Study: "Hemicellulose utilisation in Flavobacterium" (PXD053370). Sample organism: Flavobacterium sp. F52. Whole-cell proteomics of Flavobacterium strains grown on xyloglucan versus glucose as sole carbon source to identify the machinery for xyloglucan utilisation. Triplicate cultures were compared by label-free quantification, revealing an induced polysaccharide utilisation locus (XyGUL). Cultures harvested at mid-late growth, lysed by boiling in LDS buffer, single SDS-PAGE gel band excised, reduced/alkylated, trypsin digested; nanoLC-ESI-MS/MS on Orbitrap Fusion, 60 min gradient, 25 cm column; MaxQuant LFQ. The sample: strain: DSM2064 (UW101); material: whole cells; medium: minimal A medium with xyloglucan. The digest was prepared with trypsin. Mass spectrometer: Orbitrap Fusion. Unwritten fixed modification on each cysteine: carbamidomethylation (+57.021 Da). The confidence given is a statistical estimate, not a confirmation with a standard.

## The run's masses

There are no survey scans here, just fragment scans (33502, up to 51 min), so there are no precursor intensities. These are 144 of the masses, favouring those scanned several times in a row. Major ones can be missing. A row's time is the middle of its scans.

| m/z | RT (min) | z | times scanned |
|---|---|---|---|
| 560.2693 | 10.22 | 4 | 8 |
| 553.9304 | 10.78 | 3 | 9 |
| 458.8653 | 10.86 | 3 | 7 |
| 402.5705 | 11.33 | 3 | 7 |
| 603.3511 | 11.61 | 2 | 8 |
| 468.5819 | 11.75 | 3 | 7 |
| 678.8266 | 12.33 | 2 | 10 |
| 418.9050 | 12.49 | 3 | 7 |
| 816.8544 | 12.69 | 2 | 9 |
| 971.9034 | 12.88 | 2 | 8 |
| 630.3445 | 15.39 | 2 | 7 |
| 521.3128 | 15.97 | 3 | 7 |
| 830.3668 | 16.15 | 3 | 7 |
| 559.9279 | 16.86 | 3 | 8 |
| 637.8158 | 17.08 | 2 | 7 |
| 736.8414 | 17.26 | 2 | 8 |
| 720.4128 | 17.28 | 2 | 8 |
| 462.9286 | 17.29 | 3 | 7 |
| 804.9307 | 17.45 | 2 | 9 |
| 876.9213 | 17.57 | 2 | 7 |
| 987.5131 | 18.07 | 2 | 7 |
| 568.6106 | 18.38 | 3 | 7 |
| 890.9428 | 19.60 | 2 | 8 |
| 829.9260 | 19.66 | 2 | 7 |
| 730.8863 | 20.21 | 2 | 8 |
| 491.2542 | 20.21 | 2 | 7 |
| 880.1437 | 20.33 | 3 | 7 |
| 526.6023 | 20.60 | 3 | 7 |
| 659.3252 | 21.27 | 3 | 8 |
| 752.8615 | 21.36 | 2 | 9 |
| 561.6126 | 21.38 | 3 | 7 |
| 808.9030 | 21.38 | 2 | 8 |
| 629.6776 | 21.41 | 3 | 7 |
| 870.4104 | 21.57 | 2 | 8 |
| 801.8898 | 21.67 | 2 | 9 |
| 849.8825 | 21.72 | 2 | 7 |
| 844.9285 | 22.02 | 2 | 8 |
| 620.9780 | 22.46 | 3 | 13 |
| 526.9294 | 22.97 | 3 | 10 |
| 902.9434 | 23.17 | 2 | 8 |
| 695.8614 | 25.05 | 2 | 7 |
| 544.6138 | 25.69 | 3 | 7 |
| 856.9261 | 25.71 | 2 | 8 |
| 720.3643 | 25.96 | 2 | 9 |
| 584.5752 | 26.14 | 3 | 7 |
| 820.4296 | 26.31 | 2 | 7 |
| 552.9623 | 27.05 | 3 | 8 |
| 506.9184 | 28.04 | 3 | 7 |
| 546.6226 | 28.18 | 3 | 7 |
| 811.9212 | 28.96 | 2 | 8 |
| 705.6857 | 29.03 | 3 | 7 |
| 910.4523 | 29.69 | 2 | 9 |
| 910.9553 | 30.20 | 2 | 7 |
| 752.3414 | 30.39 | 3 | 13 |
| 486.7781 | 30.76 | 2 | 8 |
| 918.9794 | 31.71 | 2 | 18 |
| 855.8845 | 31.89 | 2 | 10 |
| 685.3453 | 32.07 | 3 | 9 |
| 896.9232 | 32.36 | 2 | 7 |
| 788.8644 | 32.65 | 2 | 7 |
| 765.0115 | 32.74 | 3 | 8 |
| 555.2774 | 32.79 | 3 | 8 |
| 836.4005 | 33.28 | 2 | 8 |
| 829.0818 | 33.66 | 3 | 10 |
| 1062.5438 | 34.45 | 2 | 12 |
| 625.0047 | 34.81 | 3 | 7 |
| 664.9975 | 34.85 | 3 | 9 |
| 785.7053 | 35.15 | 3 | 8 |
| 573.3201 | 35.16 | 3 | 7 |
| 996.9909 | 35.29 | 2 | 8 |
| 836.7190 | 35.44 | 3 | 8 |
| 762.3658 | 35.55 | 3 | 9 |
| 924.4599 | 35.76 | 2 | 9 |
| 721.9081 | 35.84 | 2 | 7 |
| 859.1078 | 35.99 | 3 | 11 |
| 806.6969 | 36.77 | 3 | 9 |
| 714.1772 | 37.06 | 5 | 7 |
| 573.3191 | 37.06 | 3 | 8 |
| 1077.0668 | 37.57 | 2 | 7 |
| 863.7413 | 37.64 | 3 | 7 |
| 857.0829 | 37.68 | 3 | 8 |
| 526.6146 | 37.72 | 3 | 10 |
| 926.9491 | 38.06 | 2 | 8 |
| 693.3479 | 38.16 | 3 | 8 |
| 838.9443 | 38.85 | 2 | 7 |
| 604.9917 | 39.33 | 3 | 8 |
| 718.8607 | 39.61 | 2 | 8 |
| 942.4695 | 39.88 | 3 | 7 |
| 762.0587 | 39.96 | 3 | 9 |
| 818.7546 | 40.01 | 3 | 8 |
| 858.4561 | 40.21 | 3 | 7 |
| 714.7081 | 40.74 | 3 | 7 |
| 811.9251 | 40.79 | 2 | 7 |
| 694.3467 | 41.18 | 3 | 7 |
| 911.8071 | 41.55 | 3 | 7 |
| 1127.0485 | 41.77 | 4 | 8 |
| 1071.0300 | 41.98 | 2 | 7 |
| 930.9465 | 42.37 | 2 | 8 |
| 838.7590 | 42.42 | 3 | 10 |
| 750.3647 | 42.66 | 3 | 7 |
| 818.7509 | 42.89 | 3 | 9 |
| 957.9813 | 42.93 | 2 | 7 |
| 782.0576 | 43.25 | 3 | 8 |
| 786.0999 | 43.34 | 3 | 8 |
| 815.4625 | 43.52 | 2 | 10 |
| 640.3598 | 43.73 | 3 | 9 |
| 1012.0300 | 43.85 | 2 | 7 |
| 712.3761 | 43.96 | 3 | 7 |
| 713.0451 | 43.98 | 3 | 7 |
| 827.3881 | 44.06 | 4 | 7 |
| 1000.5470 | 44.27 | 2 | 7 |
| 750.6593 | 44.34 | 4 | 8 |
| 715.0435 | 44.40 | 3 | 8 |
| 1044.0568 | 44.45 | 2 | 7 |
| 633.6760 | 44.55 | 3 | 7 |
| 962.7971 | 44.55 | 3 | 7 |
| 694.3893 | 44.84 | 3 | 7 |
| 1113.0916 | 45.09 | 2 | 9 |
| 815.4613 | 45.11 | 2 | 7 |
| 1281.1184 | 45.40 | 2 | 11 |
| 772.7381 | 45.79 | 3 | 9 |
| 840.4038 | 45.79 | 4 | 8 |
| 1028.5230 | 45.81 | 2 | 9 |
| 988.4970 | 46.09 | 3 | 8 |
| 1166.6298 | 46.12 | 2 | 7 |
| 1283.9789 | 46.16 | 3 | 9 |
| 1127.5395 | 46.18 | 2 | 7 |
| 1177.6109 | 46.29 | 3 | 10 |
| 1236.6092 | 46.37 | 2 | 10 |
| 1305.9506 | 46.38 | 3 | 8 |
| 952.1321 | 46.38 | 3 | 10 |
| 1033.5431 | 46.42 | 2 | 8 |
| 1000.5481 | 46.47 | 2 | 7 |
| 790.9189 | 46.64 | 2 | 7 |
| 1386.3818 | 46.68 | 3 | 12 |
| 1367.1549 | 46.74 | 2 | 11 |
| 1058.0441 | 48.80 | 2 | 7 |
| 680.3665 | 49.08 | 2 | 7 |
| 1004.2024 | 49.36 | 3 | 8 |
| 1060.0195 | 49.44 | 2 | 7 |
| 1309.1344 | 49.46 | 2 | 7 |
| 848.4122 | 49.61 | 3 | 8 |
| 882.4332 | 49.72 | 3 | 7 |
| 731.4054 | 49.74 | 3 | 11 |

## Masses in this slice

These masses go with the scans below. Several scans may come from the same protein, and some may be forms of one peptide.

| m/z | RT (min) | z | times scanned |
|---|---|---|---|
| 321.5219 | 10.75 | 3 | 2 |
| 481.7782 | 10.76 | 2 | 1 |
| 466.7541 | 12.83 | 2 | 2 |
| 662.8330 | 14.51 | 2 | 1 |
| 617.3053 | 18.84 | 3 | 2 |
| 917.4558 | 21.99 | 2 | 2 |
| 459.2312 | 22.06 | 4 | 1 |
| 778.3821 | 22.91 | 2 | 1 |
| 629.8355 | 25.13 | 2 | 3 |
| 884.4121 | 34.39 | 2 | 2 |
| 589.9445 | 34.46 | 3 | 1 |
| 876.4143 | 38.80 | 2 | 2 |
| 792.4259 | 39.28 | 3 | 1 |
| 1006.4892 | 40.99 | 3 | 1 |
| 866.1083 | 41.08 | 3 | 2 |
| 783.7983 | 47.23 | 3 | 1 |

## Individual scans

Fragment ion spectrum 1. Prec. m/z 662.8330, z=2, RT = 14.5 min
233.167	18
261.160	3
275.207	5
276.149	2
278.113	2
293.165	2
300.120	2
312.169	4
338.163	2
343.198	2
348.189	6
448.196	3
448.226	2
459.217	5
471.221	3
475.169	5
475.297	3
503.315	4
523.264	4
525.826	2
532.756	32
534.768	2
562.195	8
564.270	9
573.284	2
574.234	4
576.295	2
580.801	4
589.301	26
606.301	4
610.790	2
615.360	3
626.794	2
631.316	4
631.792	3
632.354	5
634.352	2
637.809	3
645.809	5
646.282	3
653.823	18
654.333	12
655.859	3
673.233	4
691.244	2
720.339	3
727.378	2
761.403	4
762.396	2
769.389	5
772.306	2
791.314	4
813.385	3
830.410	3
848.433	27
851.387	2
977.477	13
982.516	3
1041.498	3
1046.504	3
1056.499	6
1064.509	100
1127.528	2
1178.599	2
Candidate peptides: {"FISESEEEVKK": 0.99}
From: DNA polymerase III subunit alpha (NU08_0897, A0A444W2L9, Flavobacterium anhuiense)
What each peak is:
233.167	18	a2
261.160	3	b2
275.207	5	y2
276.149	2	unknown
278.113	2	unknown
293.165	2	unknown
300.120	2	unknown
312.169	4	unknown
338.163	2	unknown
343.198	2	unknown
348.189	6	b3
448.196	3	unknown
448.226	2	unknown
459.217	5	b4-H2O
471.221	3	unknown
475.169	5	ESEE internal
475.297	3	unknown
503.315	4	y4
523.264	4	unknown
525.826	2	unknown
532.756	32	y9 2+
534.768	2	unknown
562.195	8	unknown
564.270	9	b5
573.284	2	unknown
574.234	4	unknown
576.295	2	unknown
580.801	4	unknown
589.301	26	y10 2+
606.301	4	unknown
610.790	2	unknown
615.360	3	unknown
626.794	2	unknown
631.316	4	unknown
631.792	3	unknown
632.354	5	y5
634.352	2	unknown
637.809	3	unknown
645.809	5	unknown
646.282	3	unknown
653.823	18	prec-H2O 2+
654.333	12	unknown
655.859	3	unknown
673.233	4	unknown
691.244	2	unknown
720.339	3	unknown
727.378	2	unknown
761.403	4	y6
762.396	2	unknown
769.389	5	unknown
772.306	2	unknown
791.314	4	unknown
813.385	3	unknown
830.410	3	unknown
848.433	27	y7
851.387	2	unknown
977.477	13	y8
982.516	3	unknown
1041.498	3	unknown
1046.504	3	y9-H2O
1056.499	6	unknown
1064.509	100	y9
1127.528	2	unknown
1178.599	2	unknown

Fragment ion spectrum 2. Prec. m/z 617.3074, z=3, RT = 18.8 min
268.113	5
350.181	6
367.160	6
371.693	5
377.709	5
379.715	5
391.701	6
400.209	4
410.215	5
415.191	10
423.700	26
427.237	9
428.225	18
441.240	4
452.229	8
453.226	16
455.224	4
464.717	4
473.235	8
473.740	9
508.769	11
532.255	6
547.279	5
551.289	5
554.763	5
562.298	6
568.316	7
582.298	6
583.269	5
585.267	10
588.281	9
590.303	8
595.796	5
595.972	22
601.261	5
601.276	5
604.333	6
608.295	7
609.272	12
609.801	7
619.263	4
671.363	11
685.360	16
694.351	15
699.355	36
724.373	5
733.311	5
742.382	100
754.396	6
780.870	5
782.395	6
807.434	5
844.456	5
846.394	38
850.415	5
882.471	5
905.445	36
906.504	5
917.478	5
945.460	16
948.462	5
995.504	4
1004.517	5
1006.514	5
Candidate peptides: {"LNRPSMM[+15.9949]VYGGSIHSGK": 0.85}
What each peak is:
268.113	5	unknown
350.181	6	b6 2+
367.160	6	unknown
371.693	5	y8 2+
377.709	5	unknown
379.715	5	unknown
391.701	6	unknown
400.209	4	unknown
410.215	5	y4-H2O
415.191	10	b7-NH3 2+
423.700	26	b7 2+
427.237	9	unknown
428.225	18	y4
441.240	4	unknown
452.229	8	unknown
453.226	16	y9 2+
455.224	4	unknown
464.717	4	b8-NH3 2+
473.235	8	b8 2+
473.740	9	b8 2+ isotope
508.769	11	unknown
532.255	6	unknown
547.279	5	unknown
551.289	5	b5-NH3
554.763	5	b9 2+
562.298	6	unknown
568.316	7	b5
582.298	6	unknown
583.269	5	b10 2+
585.267	10	unknown
588.281	9	unknown
590.303	8	unknown
595.796	5	unknown
595.972	22	prec-CH4SO 3+
601.261	5	unknown
601.276	5	unknown
604.333	6	unknown
608.295	7	unknown
609.272	12	unknown
609.801	7	unknown
619.263	4	unknown
671.363	11	a6
685.360	16	y7
694.351	15	unknown
699.355	36	b6
724.373	5	y8-H2O
733.311	5	unknown
742.382	100	y8
754.396	6	unknown
780.870	5	unknown
782.395	6	b7-CH4SO
807.434	5	unknown
844.456	5	unknown
846.394	38	b7
850.415	5	unknown
882.471	5	unknown
905.445	36	y9
906.504	5	unknown
917.478	5	unknown
945.460	16	b8
948.462	5	unknown
995.504	4	unknown
1004.517	5	y10
1006.514	5	unknown

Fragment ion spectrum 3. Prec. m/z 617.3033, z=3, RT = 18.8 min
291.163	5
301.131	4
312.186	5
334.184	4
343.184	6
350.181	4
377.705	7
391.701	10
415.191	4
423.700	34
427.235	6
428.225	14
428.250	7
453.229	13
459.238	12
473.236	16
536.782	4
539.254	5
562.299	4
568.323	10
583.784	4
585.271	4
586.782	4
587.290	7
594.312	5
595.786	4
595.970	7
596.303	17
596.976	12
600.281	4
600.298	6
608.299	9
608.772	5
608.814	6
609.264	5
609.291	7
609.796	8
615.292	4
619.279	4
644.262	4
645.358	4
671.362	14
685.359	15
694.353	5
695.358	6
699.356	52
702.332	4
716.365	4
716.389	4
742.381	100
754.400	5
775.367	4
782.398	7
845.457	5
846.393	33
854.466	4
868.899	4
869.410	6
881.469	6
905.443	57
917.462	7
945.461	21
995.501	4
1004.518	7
The same precursor as scan 2 and at about the same time. The peaks in common include that scan's b8, b8 2+, y4, y7, y8, y9, y9 2+ and y10.
Candidate peptides: {"LNRPSMM[+15.9949]VYGGSIHSGK": 0.95}
What each peak is:
291.163	5	y3
301.131	4	unknown
312.186	5	unknown
334.184	4	y7-H2O 2+
343.184	6	y7 2+
350.181	4	b6 2+
377.705	7	unknown
391.701	10	unknown
415.191	4	b7-NH3 2+
423.700	34	b7 2+
427.235	6	unknown
428.225	14	y4
428.250	7	unknown
453.229	13	y9 2+
459.238	12	unknown
473.236	16	b8 2+
536.782	4	unknown
539.254	5	unknown
562.299	4	unknown
568.323	10	b5
583.784	4	unknown
585.271	4	unknown
586.782	4	unknown
587.290	7	unknown
594.312	5	unknown
595.786	4	unknown
595.970	7	prec-CH4SO 3+
596.303	17	unknown
596.976	12	unknown
600.281	4	unknown
600.298	6	unknown
608.299	9	unknown
608.772	5	unknown
608.814	6	unknown
609.264	5	unknown
609.291	7	unknown
609.796	8	unknown
615.292	4	unknown
619.279	4	unknown
644.262	4	unknown
645.358	4	unknown
671.362	14	a6
685.359	15	y7
694.353	5	unknown
695.358	6	unknown
699.356	52	b6
702.332	4	unknown
716.365	4	unknown
716.389	4	unknown
742.381	100	y8
754.400	5	unknown
775.367	4	unknown
782.398	7	b7-CH4SO
845.457	5	unknown
846.393	33	b7
854.466	4	unknown
868.899	4	y16 2+
869.410	6	unknown
881.469	6	b8-CH4SO
905.443	57	y9
917.462	7	a8
945.461	21	b8
995.501	4	unknown
1004.518	7	y10

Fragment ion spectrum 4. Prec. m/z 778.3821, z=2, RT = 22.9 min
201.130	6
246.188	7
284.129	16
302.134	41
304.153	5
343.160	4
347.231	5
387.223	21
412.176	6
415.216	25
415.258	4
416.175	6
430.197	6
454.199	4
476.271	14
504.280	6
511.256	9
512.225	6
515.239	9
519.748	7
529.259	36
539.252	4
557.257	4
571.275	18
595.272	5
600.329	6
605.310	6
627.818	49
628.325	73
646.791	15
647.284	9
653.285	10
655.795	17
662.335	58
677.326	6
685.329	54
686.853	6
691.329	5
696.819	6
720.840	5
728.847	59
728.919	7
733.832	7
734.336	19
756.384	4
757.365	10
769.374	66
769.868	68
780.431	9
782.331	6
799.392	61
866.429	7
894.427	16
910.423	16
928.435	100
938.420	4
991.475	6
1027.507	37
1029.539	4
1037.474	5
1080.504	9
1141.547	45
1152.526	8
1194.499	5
Candidate peptides: {"VSDINVEHGEETVK": 0.99}
What each peak is:
201.130	6	unknown
246.188	7	unknown
284.129	16	unknown
302.134	41	b3
304.153	5	unknown
343.160	4	DIN internal
347.231	5	y3
387.223	21	a4
412.176	6	unknown
415.216	25	b4
415.258	4	unknown
416.175	6	unknown
430.197	6	unknown
454.199	4	unknown
476.271	14	y4
504.280	6	unknown
511.256	9	b5-H2O
512.225	6	unknown
515.239	9	unknown
519.748	7	unknown
529.259	36	b5
539.252	4	unknown
557.257	4	unknown
571.275	18	y10 2+
595.272	5	unknown
600.329	6	a6
605.310	6	y5
627.818	49	y11 2+
628.325	73	b6
646.791	15	b12-H2O 2+
647.284	9	b12-NH3 2+
653.285	10	unknown
655.795	17	b12 2+
662.335	58	y6
677.326	6	unknown
685.329	54	y12 2+
686.853	6	unknown
691.329	5	unknown
696.819	6	b13-NH3 2+
720.840	5	unknown
728.847	59	y13 2+
728.919	7	unknown
733.832	7	unknown
734.336	19	unknown
756.384	4	unknown
757.365	10	b7
769.374	66	prec-H2O 2+
769.868	68	prec-NH3 2+
780.431	9	unknown
782.331	6	unknown
799.392	61	y7
866.429	7	a8
894.427	16	b8
910.423	16	y8-H2O
928.435	100	y8
938.420	4	unknown
991.475	6	unknown
1027.507	37	y9
1029.539	4	unknown
1037.474	5	unknown
1080.504	9	b10
1141.547	45	y10
1152.526	8	unknown
1194.499	5	unknown

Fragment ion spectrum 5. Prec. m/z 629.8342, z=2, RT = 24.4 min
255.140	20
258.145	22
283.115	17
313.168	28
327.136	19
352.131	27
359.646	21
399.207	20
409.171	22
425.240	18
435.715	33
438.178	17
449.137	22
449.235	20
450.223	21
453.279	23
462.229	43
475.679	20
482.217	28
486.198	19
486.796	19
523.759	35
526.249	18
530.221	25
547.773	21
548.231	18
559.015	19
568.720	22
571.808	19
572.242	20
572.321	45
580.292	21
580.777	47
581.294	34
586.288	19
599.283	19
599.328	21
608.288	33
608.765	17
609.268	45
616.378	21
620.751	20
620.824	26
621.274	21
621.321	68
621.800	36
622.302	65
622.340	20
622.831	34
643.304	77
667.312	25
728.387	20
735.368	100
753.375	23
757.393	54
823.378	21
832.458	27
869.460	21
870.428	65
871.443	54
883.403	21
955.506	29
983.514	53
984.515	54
Candidate peptides: {"DREELINLEK": 0.99}
What each peak is:
255.140	20	unknown
258.145	22	y2-H2O
283.115	17	unknown
313.168	28	unknown
327.136	19	unknown
352.131	27	unknown
359.646	21	unknown
399.207	20	unknown
409.171	22	unknown
425.240	18	unknown
435.715	33	b7 2+
438.178	17	unknown
449.137	22	unknown
449.235	20	unknown
450.223	21	unknown
453.279	23	unknown
462.229	43	unknown
475.679	20	unknown
482.217	28	unknown
486.198	19	unknown
486.796	19	unknown
523.759	35	unknown
526.249	18	unknown
530.221	25	b4
547.773	21	b9-H2O 2+
548.231	18	unknown
559.015	19	unknown
568.720	22	unknown
571.808	19	unknown
572.242	20	unknown
572.321	45	y9 2+
580.292	21	unknown
580.777	47	unknown
581.294	34	unknown
586.288	19	unknown
599.283	19	unknown
599.328	21	unknown
608.288	33	unknown
608.765	17	unknown
609.268	45	unknown
616.378	21	unknown
620.751	20	unknown
620.824	26	prec-H2O 2+
621.274	21	unknown
621.321	68	prec-NH3 2+
621.800	36	unknown
622.302	65	unknown
622.340	20	unknown
622.831	34	unknown
643.304	77	b5
667.312	25	unknown
728.387	20	unknown
735.368	100	unknown
753.375	23	unknown
757.393	54	unknown
823.378	21	unknown
832.458	27	unknown
869.460	21	unknown
870.428	65	b7
871.443	54	unknown
883.403	21	unknown
955.506	29	unknown
983.514	53	b8
984.515	54	b8 isotope

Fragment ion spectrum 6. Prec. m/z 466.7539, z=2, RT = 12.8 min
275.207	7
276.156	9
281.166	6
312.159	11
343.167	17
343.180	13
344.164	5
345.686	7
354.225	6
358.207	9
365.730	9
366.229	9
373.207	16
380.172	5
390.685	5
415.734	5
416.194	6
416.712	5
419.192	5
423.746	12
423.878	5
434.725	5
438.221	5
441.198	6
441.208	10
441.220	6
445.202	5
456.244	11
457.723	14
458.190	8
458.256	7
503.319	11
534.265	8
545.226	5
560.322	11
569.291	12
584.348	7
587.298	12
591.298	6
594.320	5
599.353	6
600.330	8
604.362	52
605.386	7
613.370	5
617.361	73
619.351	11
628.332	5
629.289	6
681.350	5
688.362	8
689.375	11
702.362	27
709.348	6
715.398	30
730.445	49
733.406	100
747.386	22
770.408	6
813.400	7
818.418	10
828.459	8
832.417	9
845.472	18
Candidate peptides: {"SDLNDLKK": 0.99}
From: Sigma-54 dependent transcription regulator (NU08_1368, A0A444W1F0, Flavobacterium anhuiense)
What each peak is:
275.207	7	y2
276.156	9	unknown
281.166	6	unknown
312.159	11	unknown
343.167	17	unknown
343.180	13	unknown
344.164	5	unknown
345.686	7	unknown
354.225	6	unknown
358.207	9	unknown
365.730	9	y6 2+
366.229	9	unknown
373.207	16	unknown
380.172	5	unknown
390.685	5	unknown
415.734	5	unknown
416.194	6	unknown
416.712	5	unknown
419.192	5	unknown
423.746	12	unknown
423.878	5	unknown
434.725	5	unknown
438.221	5	unknown
441.198	6	unknown
441.208	10	unknown
441.220	6	unknown
445.202	5	unknown
456.244	11	LNDL internal
457.723	14	unknown
458.190	8	DLND internal
458.256	7	unknown
503.319	11	y4
534.265	8	unknown
545.226	5	b5
560.322	11	unknown
569.291	12	unknown
584.348	7	unknown
587.298	12	unknown
591.298	6	unknown
594.320	5	unknown
599.353	6	y5-H2O
600.330	8	y5-NH3
604.362	52	unknown
605.386	7	unknown
613.370	5	unknown
617.361	73	y5
619.351	11	unknown
628.332	5	unknown
629.289	6	unknown
681.350	5	unknown
688.362	8	unknown
689.375	11	unknown
702.362	27	unknown
709.348	6	unknown
715.398	30	unknown
730.445	49	y6
733.406	100	unknown
747.386	22	unknown
770.408	6	unknown
813.400	7	unknown
818.418	10	unknown
828.459	8	unknown
832.417	9	unknown
845.472	18	y7

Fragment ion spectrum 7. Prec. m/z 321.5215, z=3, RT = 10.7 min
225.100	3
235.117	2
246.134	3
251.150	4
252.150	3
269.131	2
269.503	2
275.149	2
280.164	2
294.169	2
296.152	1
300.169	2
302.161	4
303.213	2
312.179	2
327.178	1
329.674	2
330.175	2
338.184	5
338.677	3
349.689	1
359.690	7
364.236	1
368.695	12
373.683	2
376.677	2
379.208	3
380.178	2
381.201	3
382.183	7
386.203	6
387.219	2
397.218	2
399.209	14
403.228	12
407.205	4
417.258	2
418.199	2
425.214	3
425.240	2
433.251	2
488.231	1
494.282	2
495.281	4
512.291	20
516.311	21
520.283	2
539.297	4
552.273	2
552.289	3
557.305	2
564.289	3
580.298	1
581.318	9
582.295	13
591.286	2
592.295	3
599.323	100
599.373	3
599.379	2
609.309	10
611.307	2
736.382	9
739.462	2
Candidate peptides: {"IIHSLSHR": 0.99}
From: Sigma-54 dependent transcription regulator (NU08_1368, A0A444W1F0, Flavobacterium anhuiense)
What each peak is:
225.100	3	HS internal
235.117	2	unknown
246.134	3	y6 3+
251.150	4	IH internal
252.150	3	unknown
269.131	2	unknown
269.503	2	unknown
275.149	2	unknown
280.164	2	unknown
294.169	2	y2-H2O
296.152	1	unknown
300.169	2	y5 2+
302.161	4	unknown
303.213	2	unknown
312.179	2	y2
327.178	1	unknown
329.674	2	unknown
330.175	2	unknown
338.184	5	IHS internal
338.677	3	unknown
349.689	1	unknown
359.690	7	y6-H2O 2+
364.236	1	b3
368.695	12	y6 2+
373.683	2	unknown
376.677	2	unknown
379.208	3	unknown
380.178	2	unknown
381.201	3	y3-H2O
382.183	7	y3-NH3
386.203	6	unknown
387.219	2	unknown
397.218	2	unknown
399.209	14	y3
403.228	12	unknown
407.205	4	unknown
417.258	2	unknown
418.199	2	unknown
425.214	3	HSLS internal
425.240	2	y7 2+
433.251	2	b4-H2O
488.231	1	unknown
494.282	2	y4-H2O
495.281	4	unknown
512.291	20	y4
516.311	21	unknown
520.283	2	unknown
539.297	4	unknown
552.273	2	unknown
552.289	3	unknown
557.305	2	unknown
564.289	3	unknown
580.298	1	unknown
581.318	9	y5-H2O
582.295	13	y5-NH3
591.286	2	unknown
592.295	3	unknown
599.323	100	y5
599.373	3	unknown
599.379	2	unknown
609.309	10	unknown
611.307	2	unknown
736.382	9	y6
739.462	2	unknown

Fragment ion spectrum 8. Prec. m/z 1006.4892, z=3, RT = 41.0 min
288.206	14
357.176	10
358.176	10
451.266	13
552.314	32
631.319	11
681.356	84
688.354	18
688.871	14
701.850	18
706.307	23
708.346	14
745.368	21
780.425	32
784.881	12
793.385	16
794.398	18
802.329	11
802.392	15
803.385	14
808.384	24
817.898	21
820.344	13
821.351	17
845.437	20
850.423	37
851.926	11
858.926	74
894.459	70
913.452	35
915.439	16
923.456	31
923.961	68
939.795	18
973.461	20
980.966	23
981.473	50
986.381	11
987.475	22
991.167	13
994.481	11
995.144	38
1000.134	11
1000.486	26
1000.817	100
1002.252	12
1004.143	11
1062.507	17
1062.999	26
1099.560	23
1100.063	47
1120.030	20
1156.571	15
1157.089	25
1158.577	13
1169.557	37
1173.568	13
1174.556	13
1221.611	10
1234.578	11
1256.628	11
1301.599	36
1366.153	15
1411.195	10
Candidate peptides: {"VTSSMAENPKFPISNLEDYNVETYLR": 0.99}
What each peak is:
288.206	14	y2
357.176	10	b4-H2O
358.176	10	unknown
451.266	13	y3
552.314	32	y4
631.319	11	unknown
681.356	84	y5
688.354	18	unknown
688.871	14	unknown
701.850	18	b13 2+
706.307	23	b7
708.346	14	unknown
745.368	21	b14 2+
780.425	32	y6
784.881	12	unknown
793.385	16	b15-H2O 2+
794.398	18	unknown
802.329	11	b8-H2O
802.392	15	b15 2+
803.385	14	unknown
808.384	24	y13 2+
817.898	21	unknown
820.344	13	b8
821.351	17	unknown
845.437	20	unknown
850.423	37	b16-NH3 2+
851.926	11	unknown
858.926	74	b16 2+
894.459	70	y7
913.452	35	y15 2+
915.439	16	unknown
923.456	31	b17 2+
923.961	68	b17 2+ isotope
939.795	18	unknown
973.461	20	y25 3+
980.966	23	b18 2+
981.473	50	b18 2+ isotope
986.381	11	unknown
987.475	22	unknown
991.167	13	unknown
994.481	11	unknown
995.144	38	unknown
1000.134	11	unknown
1000.486	26	prec-H2O 3+
1000.817	100	prec-NH3 3+
1002.252	12	unknown
1004.143	11	unknown
1062.507	17	b19 2+
1062.999	26	b19 2+ isotope
1099.560	23	y18 2+
1100.063	47	y18 2+ isotope
1120.030	20	unknown
1156.571	15	y19 2+
1157.089	25	unknown
1158.577	13	unknown
1169.557	37	unknown
1173.568	13	unknown
1174.556	13	b11-H2O
1221.611	10	unknown
1234.578	11	unknown
1256.628	11	y21 2+
1301.599	36	y10
1366.153	15	unknown
1411.195	10	unknown

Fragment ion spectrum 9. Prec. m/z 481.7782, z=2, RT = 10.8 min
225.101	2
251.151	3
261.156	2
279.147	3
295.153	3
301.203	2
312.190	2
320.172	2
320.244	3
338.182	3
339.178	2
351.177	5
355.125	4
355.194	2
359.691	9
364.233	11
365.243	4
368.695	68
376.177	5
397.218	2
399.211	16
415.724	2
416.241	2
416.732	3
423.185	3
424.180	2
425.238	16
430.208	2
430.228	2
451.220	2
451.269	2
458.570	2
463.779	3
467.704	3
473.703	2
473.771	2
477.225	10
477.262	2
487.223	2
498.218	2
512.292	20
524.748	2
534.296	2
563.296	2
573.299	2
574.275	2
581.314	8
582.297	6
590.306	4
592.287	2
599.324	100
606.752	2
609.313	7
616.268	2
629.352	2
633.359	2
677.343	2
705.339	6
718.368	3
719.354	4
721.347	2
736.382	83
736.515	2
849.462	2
Same neutral mass as scan 7, at another charge and at about the same time. Shared peaks include that scan's b3, y3, y4, y5, y6, y6 2+ and y7 2+.
Candidate peptides: {"IIHSLSHR": 0.99}
From: Sigma-54 dependent transcription regulator (NU08_1368, A0A444W1F0, Flavobacterium anhuiense)
What each peak is:
225.101	2	unknown
251.151	3	IH internal
261.156	2	unknown
279.147	3	unknown
295.153	3	y2-NH3
301.203	2	unknown
312.190	2	unknown
320.172	2	IHS-H2O internal
320.244	3	unknown
338.182	3	IHS internal
339.178	2	unknown
351.177	5	unknown
355.125	4	unknown
355.194	2	unknown
359.691	9	y6-H2O 2+
364.233	11	b3
365.243	4	unknown
368.695	68	y6 2+
376.177	5	unknown
397.218	2	unknown
399.211	16	y3
415.724	2	unknown
416.241	2	unknown
416.732	3	unknown
423.185	3	unknown
424.180	2	unknown
425.238	16	y7 2+
430.208	2	unknown
430.228	2	unknown
451.220	2	unknown
451.269	2	b4
458.570	2	unknown
463.779	3	unknown
467.704	3	unknown
473.703	2	unknown
473.771	2	unknown
477.225	10	unknown
477.262	2	unknown
487.223	2	unknown
498.218	2	unknown
512.292	20	y4
524.748	2	unknown
534.296	2	unknown
563.296	2	unknown
573.299	2	unknown
574.275	2	unknown
581.314	8	y5-H2O
582.297	6	y5-NH3
590.306	4	unknown
592.287	2	unknown
599.324	100	y5
606.752	2	unknown
609.313	7	unknown
616.268	2	unknown
629.352	2	unknown
633.359	2	unknown
677.343	2	unknown
705.339	6	unknown
718.368	3	y6-H2O
719.354	4	y6-NH3
721.347	2	unknown
736.382	83	y6
736.515	2	unknown
849.462	2	y7

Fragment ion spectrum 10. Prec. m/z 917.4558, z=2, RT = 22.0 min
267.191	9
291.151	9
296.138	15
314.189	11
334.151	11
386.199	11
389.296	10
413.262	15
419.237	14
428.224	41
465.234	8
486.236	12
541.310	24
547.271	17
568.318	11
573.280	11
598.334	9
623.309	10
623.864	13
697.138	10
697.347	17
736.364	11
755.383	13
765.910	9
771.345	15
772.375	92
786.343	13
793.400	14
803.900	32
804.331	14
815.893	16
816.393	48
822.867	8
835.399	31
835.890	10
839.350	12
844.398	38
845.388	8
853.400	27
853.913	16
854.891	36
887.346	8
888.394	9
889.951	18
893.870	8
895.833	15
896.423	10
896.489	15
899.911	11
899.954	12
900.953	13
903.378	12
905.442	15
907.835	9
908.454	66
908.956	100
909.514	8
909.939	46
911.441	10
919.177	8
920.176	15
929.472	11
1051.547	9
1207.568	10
Relative to scan 3, the neutral mass is about 15.99 Da lighter. Shared peaks include scan 3's b5, y4 and y9. Shifted by that mass, divided by the ion's charge: that scan's b8 to 929.472, b8 2+ to 465.234.
Candidate peptides: {"LNRPSMMVYGGSIHSGK": 0.99}
What each peak is:
267.191	9	unknown
291.151	9	unknown
296.138	15	unknown
314.189	11	unknown
334.151	11	unknown
386.199	11	unknown
389.296	10	unknown
413.262	15	unknown
419.237	14	unknown
428.224	41	y4
465.234	8	b8 2+
486.236	12	unknown
541.310	24	y5
547.271	17	unknown
568.318	11	b5
573.280	11	unknown
598.334	9	unknown
623.309	10	unknown
623.864	13	unknown
697.138	10	unknown
697.347	17	unknown
736.364	11	unknown
755.383	13	unknown
765.910	9	unknown
771.345	15	unknown
772.375	92	b14 2+
786.343	13	unknown
793.400	14	unknown
803.900	32	y15 2+
804.331	14	unknown
815.893	16	b15 2+
816.393	48	unknown
822.867	8	unknown
835.399	31	b16-H2O 2+
835.890	10	b16-NH3 2+
839.350	12	unknown
844.398	38	b16 2+
845.388	8	unknown
853.400	27	unknown
853.913	16	unknown
854.891	36	unknown
887.346	8	unknown
888.394	9	unknown
889.951	18	unknown
893.870	8	unknown
895.833	15	unknown
896.423	10	unknown
896.489	15	unknown
899.911	11	unknown
899.954	12	unknown
900.953	13	unknown
903.378	12	unknown
905.442	15	y9
907.835	9	unknown
908.454	66	prec-H2O 2+
908.956	100	prec-NH3 2+
909.514	8	unknown
909.939	46	unknown
911.441	10	b8-H2O
919.177	8	unknown
920.176	15	unknown
929.472	11	b8
1051.547	9	unknown
1207.568	10	unknown

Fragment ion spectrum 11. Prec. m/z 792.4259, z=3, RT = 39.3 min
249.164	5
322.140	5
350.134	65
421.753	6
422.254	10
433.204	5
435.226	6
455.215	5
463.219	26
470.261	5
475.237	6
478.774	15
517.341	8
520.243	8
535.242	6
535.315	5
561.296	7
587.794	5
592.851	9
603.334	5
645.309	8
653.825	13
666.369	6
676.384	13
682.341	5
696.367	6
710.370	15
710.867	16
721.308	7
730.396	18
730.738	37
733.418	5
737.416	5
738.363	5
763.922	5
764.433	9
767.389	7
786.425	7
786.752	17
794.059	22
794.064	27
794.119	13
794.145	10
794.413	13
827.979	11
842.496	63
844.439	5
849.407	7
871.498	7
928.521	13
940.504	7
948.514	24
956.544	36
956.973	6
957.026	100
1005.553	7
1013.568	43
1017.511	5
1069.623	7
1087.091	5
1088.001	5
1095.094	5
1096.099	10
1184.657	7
Candidate peptides: {"DAYIGNSKPVFNINPLDELKK": 0.99}
What each peak is:
249.164	5	unknown
322.140	5	a3
350.134	65	b3
421.753	6	y7 2+
422.254	10	unknown
433.204	5	unknown
435.226	6	a4
455.215	5	PLDE internal
463.219	26	b4
470.261	5	y8-NH3 2+
475.237	6	unknown
478.774	15	y8 2+
517.341	8	y4
520.243	8	b5
535.242	6	unknown
535.315	5	y9 2+
561.296	7	unknown
587.794	5	b11-H2O 2+
592.851	9	unknown
603.334	5	unknown
645.309	8	b12-NH3 2+
653.825	13	b12 2+
666.369	6	unknown
676.384	13	unknown
682.341	5	unknown
696.367	6	unknown
710.370	15	b13 2+
710.867	16	b13 2+ isotope
721.308	7	b7
730.396	18	unknown
730.738	37	unknown
733.418	5	unknown
737.416	5	unknown
738.363	5	unknown
763.922	5	y13 2+
764.433	9	unknown
767.389	7	b14 2+
786.425	7	prec-H2O 3+
786.752	17	prec-NH3 3+
794.059	22	unknown
794.064	27	unknown
794.119	13	unknown
794.145	10	unknown
794.413	13	unknown
827.979	11	y14 2+
842.496	63	y7
844.439	5	unknown
849.407	7	b8
871.498	7	y15 2+
928.521	13	y16 2+
940.504	7	unknown
948.514	24	y17-NH3 2+
956.544	36	y8
956.973	6	unknown
957.026	100	y17 2+
1005.553	7	unknown
1013.568	43	y18 2+
1017.511	5	unknown
1069.623	7	y9
1087.091	5	unknown
1088.001	5	unknown
1095.094	5	y19 2+
1096.099	10	unknown
1184.657	7	unknown

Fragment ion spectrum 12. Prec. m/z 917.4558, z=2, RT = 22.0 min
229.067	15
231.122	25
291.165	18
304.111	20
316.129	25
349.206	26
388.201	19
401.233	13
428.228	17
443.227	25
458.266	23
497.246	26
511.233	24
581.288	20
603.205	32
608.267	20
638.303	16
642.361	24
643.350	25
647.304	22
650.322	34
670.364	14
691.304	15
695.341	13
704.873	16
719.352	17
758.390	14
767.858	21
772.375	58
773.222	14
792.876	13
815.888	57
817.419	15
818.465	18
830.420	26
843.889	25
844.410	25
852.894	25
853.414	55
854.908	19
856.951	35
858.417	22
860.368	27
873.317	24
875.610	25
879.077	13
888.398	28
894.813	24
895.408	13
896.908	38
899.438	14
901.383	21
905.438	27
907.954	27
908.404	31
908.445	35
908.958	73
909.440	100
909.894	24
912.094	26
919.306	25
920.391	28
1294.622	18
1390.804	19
Same precursor as scan 10 and at about the same time. Recurring here: scan 10's b14 2+, b15 2+, b16 2+, y4 and y9.
Candidate peptides: {"LNRPSMMVYGGSIHSGK": 0.90}
What each peak is:
229.067	15	unknown
231.122	25	unknown
291.165	18	y3
304.111	20	unknown
316.129	25	PSM internal
349.206	26	unknown
388.201	19	unknown
401.233	13	unknown
428.228	17	y4
443.227	25	unknown
458.266	23	unknown
497.246	26	unknown
511.233	24	unknown
581.288	20	unknown
603.205	32	unknown
608.267	20	unknown
638.303	16	b12-H2O 2+
642.361	24	unknown
643.350	25	unknown
647.304	22	b12 2+
650.322	34	unknown
670.364	14	unknown
691.304	15	unknown
695.341	13	b13-NH3 2+
704.873	16	unknown
719.352	17	unknown
758.390	14	unknown
767.858	21	unknown
772.375	58	b14 2+
773.222	14	unknown
792.876	13	unknown
815.888	57	b15 2+
817.419	15	unknown
818.465	18	unknown
830.420	26	unknown
843.889	25	unknown
844.410	25	b16 2+
852.894	25	unknown
853.414	55	unknown
854.908	19	unknown
856.951	35	unknown
858.417	22	unknown
860.368	27	unknown
873.317	24	unknown
875.610	25	unknown
879.077	13	unknown
888.398	28	unknown
894.813	24	unknown
895.408	13	unknown
896.908	38	unknown
899.438	14	unknown
901.383	21	unknown
905.438	27	y9
907.954	27	unknown
908.404	31	unknown
908.445	35	prec-H2O 2+
908.958	73	prec-NH3 2+
909.440	100	unknown
909.894	24	unknown
912.094	26	unknown
919.306	25	unknown
920.391	28	unknown
1294.622	18	unknown
1390.804	19	unknown

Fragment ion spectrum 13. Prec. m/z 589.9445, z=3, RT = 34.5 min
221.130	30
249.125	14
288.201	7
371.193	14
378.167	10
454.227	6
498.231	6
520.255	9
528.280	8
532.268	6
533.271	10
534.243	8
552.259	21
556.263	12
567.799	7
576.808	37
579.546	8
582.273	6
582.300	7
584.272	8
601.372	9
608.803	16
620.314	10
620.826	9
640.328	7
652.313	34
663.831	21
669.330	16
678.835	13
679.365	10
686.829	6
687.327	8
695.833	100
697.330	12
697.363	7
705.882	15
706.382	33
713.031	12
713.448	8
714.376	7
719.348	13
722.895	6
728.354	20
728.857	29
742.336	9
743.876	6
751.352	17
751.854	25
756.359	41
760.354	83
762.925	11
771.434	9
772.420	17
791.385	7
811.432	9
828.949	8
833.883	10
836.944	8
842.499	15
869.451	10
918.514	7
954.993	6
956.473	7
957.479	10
Candidate peptides: {"TFESSLM[+15.9949]SLSHDELR": 0.99}
What each peak is:
221.130	30	a2
249.125	14	b2
288.201	7	y2
371.193	14	unknown
378.167	10	b3
454.227	6	unknown
498.231	6	unknown
520.255	9	unknown
528.280	8	unknown
532.268	6	y4
533.271	10	unknown
534.243	8	unknown
552.259	21	y9 2+
556.263	12	y14 3+
567.799	7	unknown
576.808	37	unknown
579.546	8	unknown
582.273	6	unknown
582.300	7	unknown
584.272	8	prec-NH3 3+
601.372	9	unknown
608.803	16	y10 2+
620.314	10	y11-CH4SO 2+
620.826	9	unknown
640.328	7	unknown
652.313	34	y11 2+
663.831	21	y12-CH4SO 2+
669.330	16	y5
678.835	13	unknown
679.365	10	unknown
686.829	6	y12-H2O 2+
687.327	8	y12-NH3 2+
695.833	100	y12 2+
697.330	12	unknown
697.363	7	unknown
705.882	15	unknown
706.382	33	unknown
713.031	12	unknown
713.448	8	unknown
714.376	7	unknown
719.348	13	unknown
722.895	6	unknown
728.354	20	y13-CH4SO 2+
728.857	29	y13-CH4SO 2+ isotope
742.336	9	unknown
743.876	6	unknown
751.352	17	y13-H2O 2+
751.854	25	y13-NH3 2+
756.359	41	y6
760.354	83	y13 2+
762.925	11	unknown
771.434	9	unknown
772.420	17	unknown
791.385	7	unknown
811.432	9	unknown
828.949	8	unknown
833.883	10	y14 2+
836.944	8	unknown
842.499	15	unknown
869.451	10	y7
918.514	7	unknown
954.993	6	unknown
956.473	7	y8
957.479	10	unknown

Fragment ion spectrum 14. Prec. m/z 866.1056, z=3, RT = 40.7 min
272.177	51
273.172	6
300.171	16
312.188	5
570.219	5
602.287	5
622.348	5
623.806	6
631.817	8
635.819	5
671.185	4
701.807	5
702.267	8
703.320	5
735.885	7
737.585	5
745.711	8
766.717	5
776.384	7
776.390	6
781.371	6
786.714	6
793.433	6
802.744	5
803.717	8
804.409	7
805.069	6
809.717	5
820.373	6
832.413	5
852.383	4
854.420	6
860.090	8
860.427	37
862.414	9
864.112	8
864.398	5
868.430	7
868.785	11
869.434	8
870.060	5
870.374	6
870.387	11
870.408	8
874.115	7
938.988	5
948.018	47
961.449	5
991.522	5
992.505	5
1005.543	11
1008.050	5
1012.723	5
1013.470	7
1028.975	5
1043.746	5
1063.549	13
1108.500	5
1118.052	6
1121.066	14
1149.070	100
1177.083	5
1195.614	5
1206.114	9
Candidate peptides: {"WIGDDDPTLINDDRFAPAGVLAPK": 0.90}
What each peak is:
272.177	51	a2
273.172	6	unknown
300.171	16	b2
312.188	5	unknown
570.219	5	unknown
602.287	5	unknown
622.348	5	unknown
623.806	6	unknown
631.817	8	unknown
635.819	5	unknown
671.185	4	unknown
701.807	5	unknown
702.267	8	b6
703.320	5	unknown
735.885	7	y14 2+
737.585	5	unknown
745.711	8	unknown
766.717	5	unknown
776.384	7	unknown
776.390	6	unknown
781.371	6	unknown
786.714	6	unknown
793.433	6	unknown
802.744	5	unknown
803.717	8	unknown
804.409	7	unknown
805.069	6	unknown
809.717	5	unknown
820.373	6	unknown
832.413	5	unknown
852.383	4	unknown
854.420	6	unknown
860.090	8	prec-H2O 3+
860.427	37	prec-NH3 3+
862.414	9	unknown
864.112	8	unknown
864.398	5	unknown
868.430	7	unknown
868.785	11	unknown
869.434	8	unknown
870.060	5	unknown
870.374	6	unknown
870.387	11	unknown
870.408	8	unknown
874.115	7	unknown
938.988	5	unknown
948.018	47	y18 2+
961.449	5	unknown
991.522	5	unknown
992.505	5	unknown
1005.543	11	y19 2+
1008.050	5	unknown
1012.723	5	unknown
1013.470	7	b9
1028.975	5	unknown
1043.746	5	unknown
1063.549	13	unknown
1108.500	5	unknown
1118.052	6	unknown
1121.066	14	unknown
1149.070	100	y22 2+
1177.083	5	b22 2+
1195.614	5	unknown
1206.114	9	unknown

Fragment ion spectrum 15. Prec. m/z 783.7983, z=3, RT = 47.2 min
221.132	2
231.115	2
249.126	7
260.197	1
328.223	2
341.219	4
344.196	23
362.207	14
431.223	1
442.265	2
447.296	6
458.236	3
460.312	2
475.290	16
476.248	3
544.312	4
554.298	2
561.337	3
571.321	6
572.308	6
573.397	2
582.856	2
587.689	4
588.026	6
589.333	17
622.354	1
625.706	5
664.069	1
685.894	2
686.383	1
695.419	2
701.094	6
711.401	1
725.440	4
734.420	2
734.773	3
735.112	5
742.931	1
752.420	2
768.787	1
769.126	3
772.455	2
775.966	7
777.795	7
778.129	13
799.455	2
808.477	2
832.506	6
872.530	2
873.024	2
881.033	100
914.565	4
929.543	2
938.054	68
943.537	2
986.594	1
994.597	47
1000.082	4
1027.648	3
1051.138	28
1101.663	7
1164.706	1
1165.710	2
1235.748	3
Candidate peptides: {"FTILNPLTTIAHINNILSIIK": 0.99}
What each peak is:
221.132	2	unknown
231.115	2	b2-H2O
249.126	7	b2
260.197	1	y2
328.223	2	TIL internal
341.219	4	ILN internal
344.196	23	b3-H2O
362.207	14	b3
431.223	1	unknown
442.265	2	TILN internal
447.296	6	a4
458.236	3	unknown
460.312	2	y4
475.290	16	b4
476.248	3	unknown
544.312	4	unknown
554.298	2	unknown
561.337	3	a5
571.321	6	b5-H2O
572.308	6	b5-NH3
573.397	2	y5
582.856	2	y10 2+
587.689	4	unknown
588.026	6	unknown
589.333	17	b5
622.354	1	unknown
625.706	5	unknown
664.069	1	unknown
685.894	2	unknown
686.383	1	b6
695.419	2	unknown
701.094	6	y19 3+
711.401	1	unknown
725.440	4	y13 2+
734.420	2	unknown
734.773	3	y20 3+
735.112	5	y20 3+ isotope
742.931	1	unknown
752.420	2	unknown
768.787	1	unknown
769.126	3	unknown
772.455	2	unknown
775.966	7	y14 2+
777.795	7	prec-H2O 3+
778.129	13	prec-NH3 3+
799.455	2	unknown
808.477	2	unknown
832.506	6	y15 2+
872.530	2	unknown
873.024	2	unknown
881.033	100	y16 2+
914.565	4	y8
929.543	2	y17-NH3 2+
938.054	68	y17 2+
943.537	2	unknown
986.594	1	unknown
994.597	47	y18 2+
1000.082	4	unknown
1027.648	3	y9
1051.138	28	y19 2+
1101.663	7	y20 2+
1164.706	1	y10
1165.710	2	y10 isotope
1235.748	3	y11

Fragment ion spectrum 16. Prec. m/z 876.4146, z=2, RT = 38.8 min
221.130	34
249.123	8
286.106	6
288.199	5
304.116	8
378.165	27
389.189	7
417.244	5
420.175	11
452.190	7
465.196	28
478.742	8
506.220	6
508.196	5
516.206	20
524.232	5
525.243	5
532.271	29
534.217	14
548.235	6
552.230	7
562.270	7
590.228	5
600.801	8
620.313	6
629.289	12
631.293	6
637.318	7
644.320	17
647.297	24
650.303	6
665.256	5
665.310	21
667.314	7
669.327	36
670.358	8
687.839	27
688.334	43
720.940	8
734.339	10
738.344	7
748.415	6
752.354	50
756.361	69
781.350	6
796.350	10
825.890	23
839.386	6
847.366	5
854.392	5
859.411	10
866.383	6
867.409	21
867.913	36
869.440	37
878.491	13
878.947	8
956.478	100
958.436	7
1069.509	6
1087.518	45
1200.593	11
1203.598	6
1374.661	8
Against scan 13, this peptide measures about 16.00 Da lighter. Recurring here: scan 13's b2, b3, y2, y4, y5, y6, y7 and y8. Shifted by that mass, divided by the ion's charge: that scan's y10 2+ to 600.801, y11 2+ to 644.320, y12 2+ to 687.839, y13 2+ to 752.354, y14 2+ to 825.890.
Candidate peptides: {"TFESSLMSLSHDELR": 0.99}
What each peak is:
221.130	34	a2
249.123	8	b2
286.106	6	unknown
288.199	5	y2
304.116	8	unknown
378.165	27	b3
389.189	7	unknown
417.244	5	y3
420.175	11	unknown
452.190	7	unknown
465.196	28	b4
478.742	8	y8 2+
506.220	6	unknown
508.196	5	unknown
516.206	20	unknown
524.232	5	a5
525.243	5	unknown
532.271	29	y4
534.217	14	b5-H2O
548.235	6	unknown
552.230	7	b5
562.270	7	unknown
590.228	5	unknown
600.801	8	y10 2+
620.313	6	unknown
629.289	12	unknown
631.293	6	unknown
637.318	7	a6
644.320	17	y11 2+
647.297	24	b6-H2O
650.303	6	unknown
665.256	5	unknown
665.310	21	b6
667.314	7	unknown
669.327	36	y5
670.358	8	unknown
687.839	27	y12 2+
688.334	43	y12 2+ isotope
720.940	8	unknown
734.339	10	unknown
738.344	7	y6-H2O
748.415	6	unknown
752.354	50	y13 2+
756.361	69	y6
781.350	6	unknown
796.350	10	b7
825.890	23	y14 2+
839.386	6	unknown
847.366	5	unknown
854.392	5	unknown
859.411	10	unknown
866.383	6	unknown
867.409	21	prec-H2O 2+
867.913	36	prec-H2O 2+ isotope
869.440	37	y7
878.491	13	unknown
878.947	8	unknown
956.478	100	y8
958.436	7	unknown
1069.509	6	y9-H2O
1087.518	45	y9
1200.593	11	y10
1203.598	6	unknown
1374.661	8	y12

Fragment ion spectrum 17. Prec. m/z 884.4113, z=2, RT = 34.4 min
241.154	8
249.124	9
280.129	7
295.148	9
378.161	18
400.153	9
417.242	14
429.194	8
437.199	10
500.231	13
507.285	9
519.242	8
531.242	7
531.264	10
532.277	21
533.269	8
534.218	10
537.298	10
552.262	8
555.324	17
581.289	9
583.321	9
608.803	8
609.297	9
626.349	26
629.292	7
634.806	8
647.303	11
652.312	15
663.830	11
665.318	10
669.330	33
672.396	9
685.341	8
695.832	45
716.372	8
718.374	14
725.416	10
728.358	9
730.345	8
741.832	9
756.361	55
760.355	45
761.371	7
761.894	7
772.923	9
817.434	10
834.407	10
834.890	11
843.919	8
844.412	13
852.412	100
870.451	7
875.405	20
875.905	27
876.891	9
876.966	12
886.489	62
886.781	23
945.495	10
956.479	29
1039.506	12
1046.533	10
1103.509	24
Same neutral mass as scan 13, at another charge and at about the same time. Shared peaks include scan 13's y5, y6, y8, y9 2+, y10 2+, y11 2+, y12 2+ and y13 2+.
Candidate peptides: {"TFESSLM[+15.9949]SLSHDELR": 0.99}
What each peak is:
241.154	8	unknown
249.124	9	b2
280.129	7	unknown
295.148	9	unknown
378.161	18	b3
400.153	9	unknown
417.242	14	y3
429.194	8	unknown
437.199	10	unknown
500.231	13	unknown
507.285	9	unknown
519.242	8	unknown
531.242	7	unknown
531.264	10	unknown
532.277	21	y4
533.269	8	unknown
534.218	10	b5-H2O
537.298	10	unknown
552.262	8	y9 2+
555.324	17	unknown
581.289	9	unknown
583.321	9	unknown
608.803	8	y10 2+
609.297	9	unknown
626.349	26	unknown
629.292	7	unknown
634.806	8	unknown
647.303	11	b6-H2O
652.312	15	y11 2+
663.830	11	y12-CH4SO 2+
665.318	10	b6
669.330	33	y5
672.396	9	unknown
685.341	8	unknown
695.832	45	y12 2+
716.372	8	unknown
718.374	14	unknown
725.416	10	unknown
728.358	9	y13-CH4SO 2+
730.345	8	unknown
741.832	9	unknown
756.361	55	y6
760.355	45	y13 2+
761.371	7	unknown
761.894	7	unknown
772.923	9	unknown
817.434	10	unknown
834.407	10	unknown
834.890	11	unknown
843.919	8	unknown
844.412	13	unknown
852.412	100	y7-NH3
870.451	7	unknown
875.405	20	prec-H2O 2+
875.905	27	prec-NH3 2+
876.891	9	unknown
876.966	12	unknown
886.489	62	unknown
886.781	23	unknown
945.495	10	unknown
956.479	29	y8
1039.506	12	unknown
1046.533	10	unknown
1103.509	24	y9

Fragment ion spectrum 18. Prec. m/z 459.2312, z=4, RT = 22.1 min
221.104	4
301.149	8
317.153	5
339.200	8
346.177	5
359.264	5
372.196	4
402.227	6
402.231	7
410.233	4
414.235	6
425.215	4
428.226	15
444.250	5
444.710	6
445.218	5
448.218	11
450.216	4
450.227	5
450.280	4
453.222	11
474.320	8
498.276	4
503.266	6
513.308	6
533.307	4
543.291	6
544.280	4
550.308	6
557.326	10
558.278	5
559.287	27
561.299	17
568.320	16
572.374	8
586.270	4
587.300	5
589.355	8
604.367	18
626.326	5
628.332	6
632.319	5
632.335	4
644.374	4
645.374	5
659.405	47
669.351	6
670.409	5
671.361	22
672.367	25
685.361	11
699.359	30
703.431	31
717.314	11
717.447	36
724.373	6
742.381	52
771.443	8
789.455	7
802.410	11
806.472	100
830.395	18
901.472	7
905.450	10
The same neutral mass as scan 10, in a different charge state and at about the same time. The peaks in common include that scan's b5, y4 and y9.
Candidate peptides: {"LNRPSMMVYGGSIHSGK": 0.99}
What each peak is:
221.104	4	unknown
301.149	8	unknown
317.153	5	unknown
339.200	8	unknown
346.177	5	unknown
359.264	5	unknown
372.196	4	unknown
402.227	6	unknown
402.231	7	unknown
410.233	4	unknown
414.235	6	unknown
425.215	4	SIHS internal
428.226	15	y4
444.250	5	unknown
444.710	6	y9-NH3 2+
445.218	5	unknown
448.218	11	unknown
450.216	4	unknown
450.227	5	unknown
450.280	4	unknown
453.222	11	y9 2+
474.320	8	unknown
498.276	4	unknown
503.266	6	unknown
513.308	6	unknown
533.307	4	unknown
543.291	6	unknown
544.280	4	unknown
550.308	6	b5-H2O
557.326	10	unknown
558.278	5	unknown
559.287	27	y11-H2O 2+
561.299	17	unknown
568.320	16	b5
572.374	8	unknown
586.270	4	unknown
587.300	5	unknown
589.355	8	unknown
604.367	18	unknown
626.326	5	unknown
628.332	6	y6
632.319	5	unknown
632.335	4	unknown
644.374	4	unknown
645.374	5	unknown
659.405	47	unknown
669.351	6	unknown
670.409	5	unknown
671.361	22	a6
672.367	25	unknown
685.361	11	y7
699.359	30	b6
703.431	31	unknown
717.314	11	unknown
717.447	36	unknown
724.373	6	y8-H2O
742.381	52	y8
771.443	8	unknown
789.455	7	unknown
802.410	11	unknown
806.472	100	unknown
830.395	18	b7
901.472	7	unknown
905.450	10	y9

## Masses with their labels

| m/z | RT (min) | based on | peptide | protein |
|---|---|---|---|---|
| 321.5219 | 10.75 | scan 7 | IIHSLSHR | Sigma-54 dependent transcription regulator (A0A444W1F0) |
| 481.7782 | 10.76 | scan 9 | IIHSLSHR | Sigma-54 dependent transcription regulator (A0A444W1F0) |
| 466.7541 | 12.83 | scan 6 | SDLNDLKK | Sigma-54 dependent transcription regulator (A0A444W1F0) |
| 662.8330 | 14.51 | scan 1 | FISESEEEVKK | DNA polymerase III subunit alpha (A0A444W2L9) |
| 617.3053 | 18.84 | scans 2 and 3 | LNRPSMM[+15.9949]VYGGSIHSGK | - |
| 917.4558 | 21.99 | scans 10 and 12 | LNRPSMMVYGGSIHSGK | - |
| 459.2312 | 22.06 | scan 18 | LNRPSMMVYGGSIHSGK | - |
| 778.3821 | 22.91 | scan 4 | VSDINVEHGEETVK | - |
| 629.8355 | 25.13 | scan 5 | DREELINLEK | - |
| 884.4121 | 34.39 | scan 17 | TFESSLM[+15.9949]SLSHDELR | - |
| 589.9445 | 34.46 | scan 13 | TFESSLM[+15.9949]SLSHDELR | - |
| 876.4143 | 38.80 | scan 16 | TFESSLMSLSHDELR | - |
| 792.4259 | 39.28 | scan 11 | DAYIGNSKPVFNINPLDELKK | - |
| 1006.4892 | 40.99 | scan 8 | VTSSMAENPKFPISNLEDYNVETYLR | - |
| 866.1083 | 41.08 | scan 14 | WIGDDDPTLINDDRFAPAGVLAPK | - |
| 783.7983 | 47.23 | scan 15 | FTILNPLTTIAHINNILSIIK | - |

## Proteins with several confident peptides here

- Scans 6, 7 and 9: 2 peptides of Sigma-54 dependent transcription regulator (NU08_1368, A0A444W1F0, Flavobacterium anhuiense). These scans cover residues 66-73 and 307-314 of its 432 residues.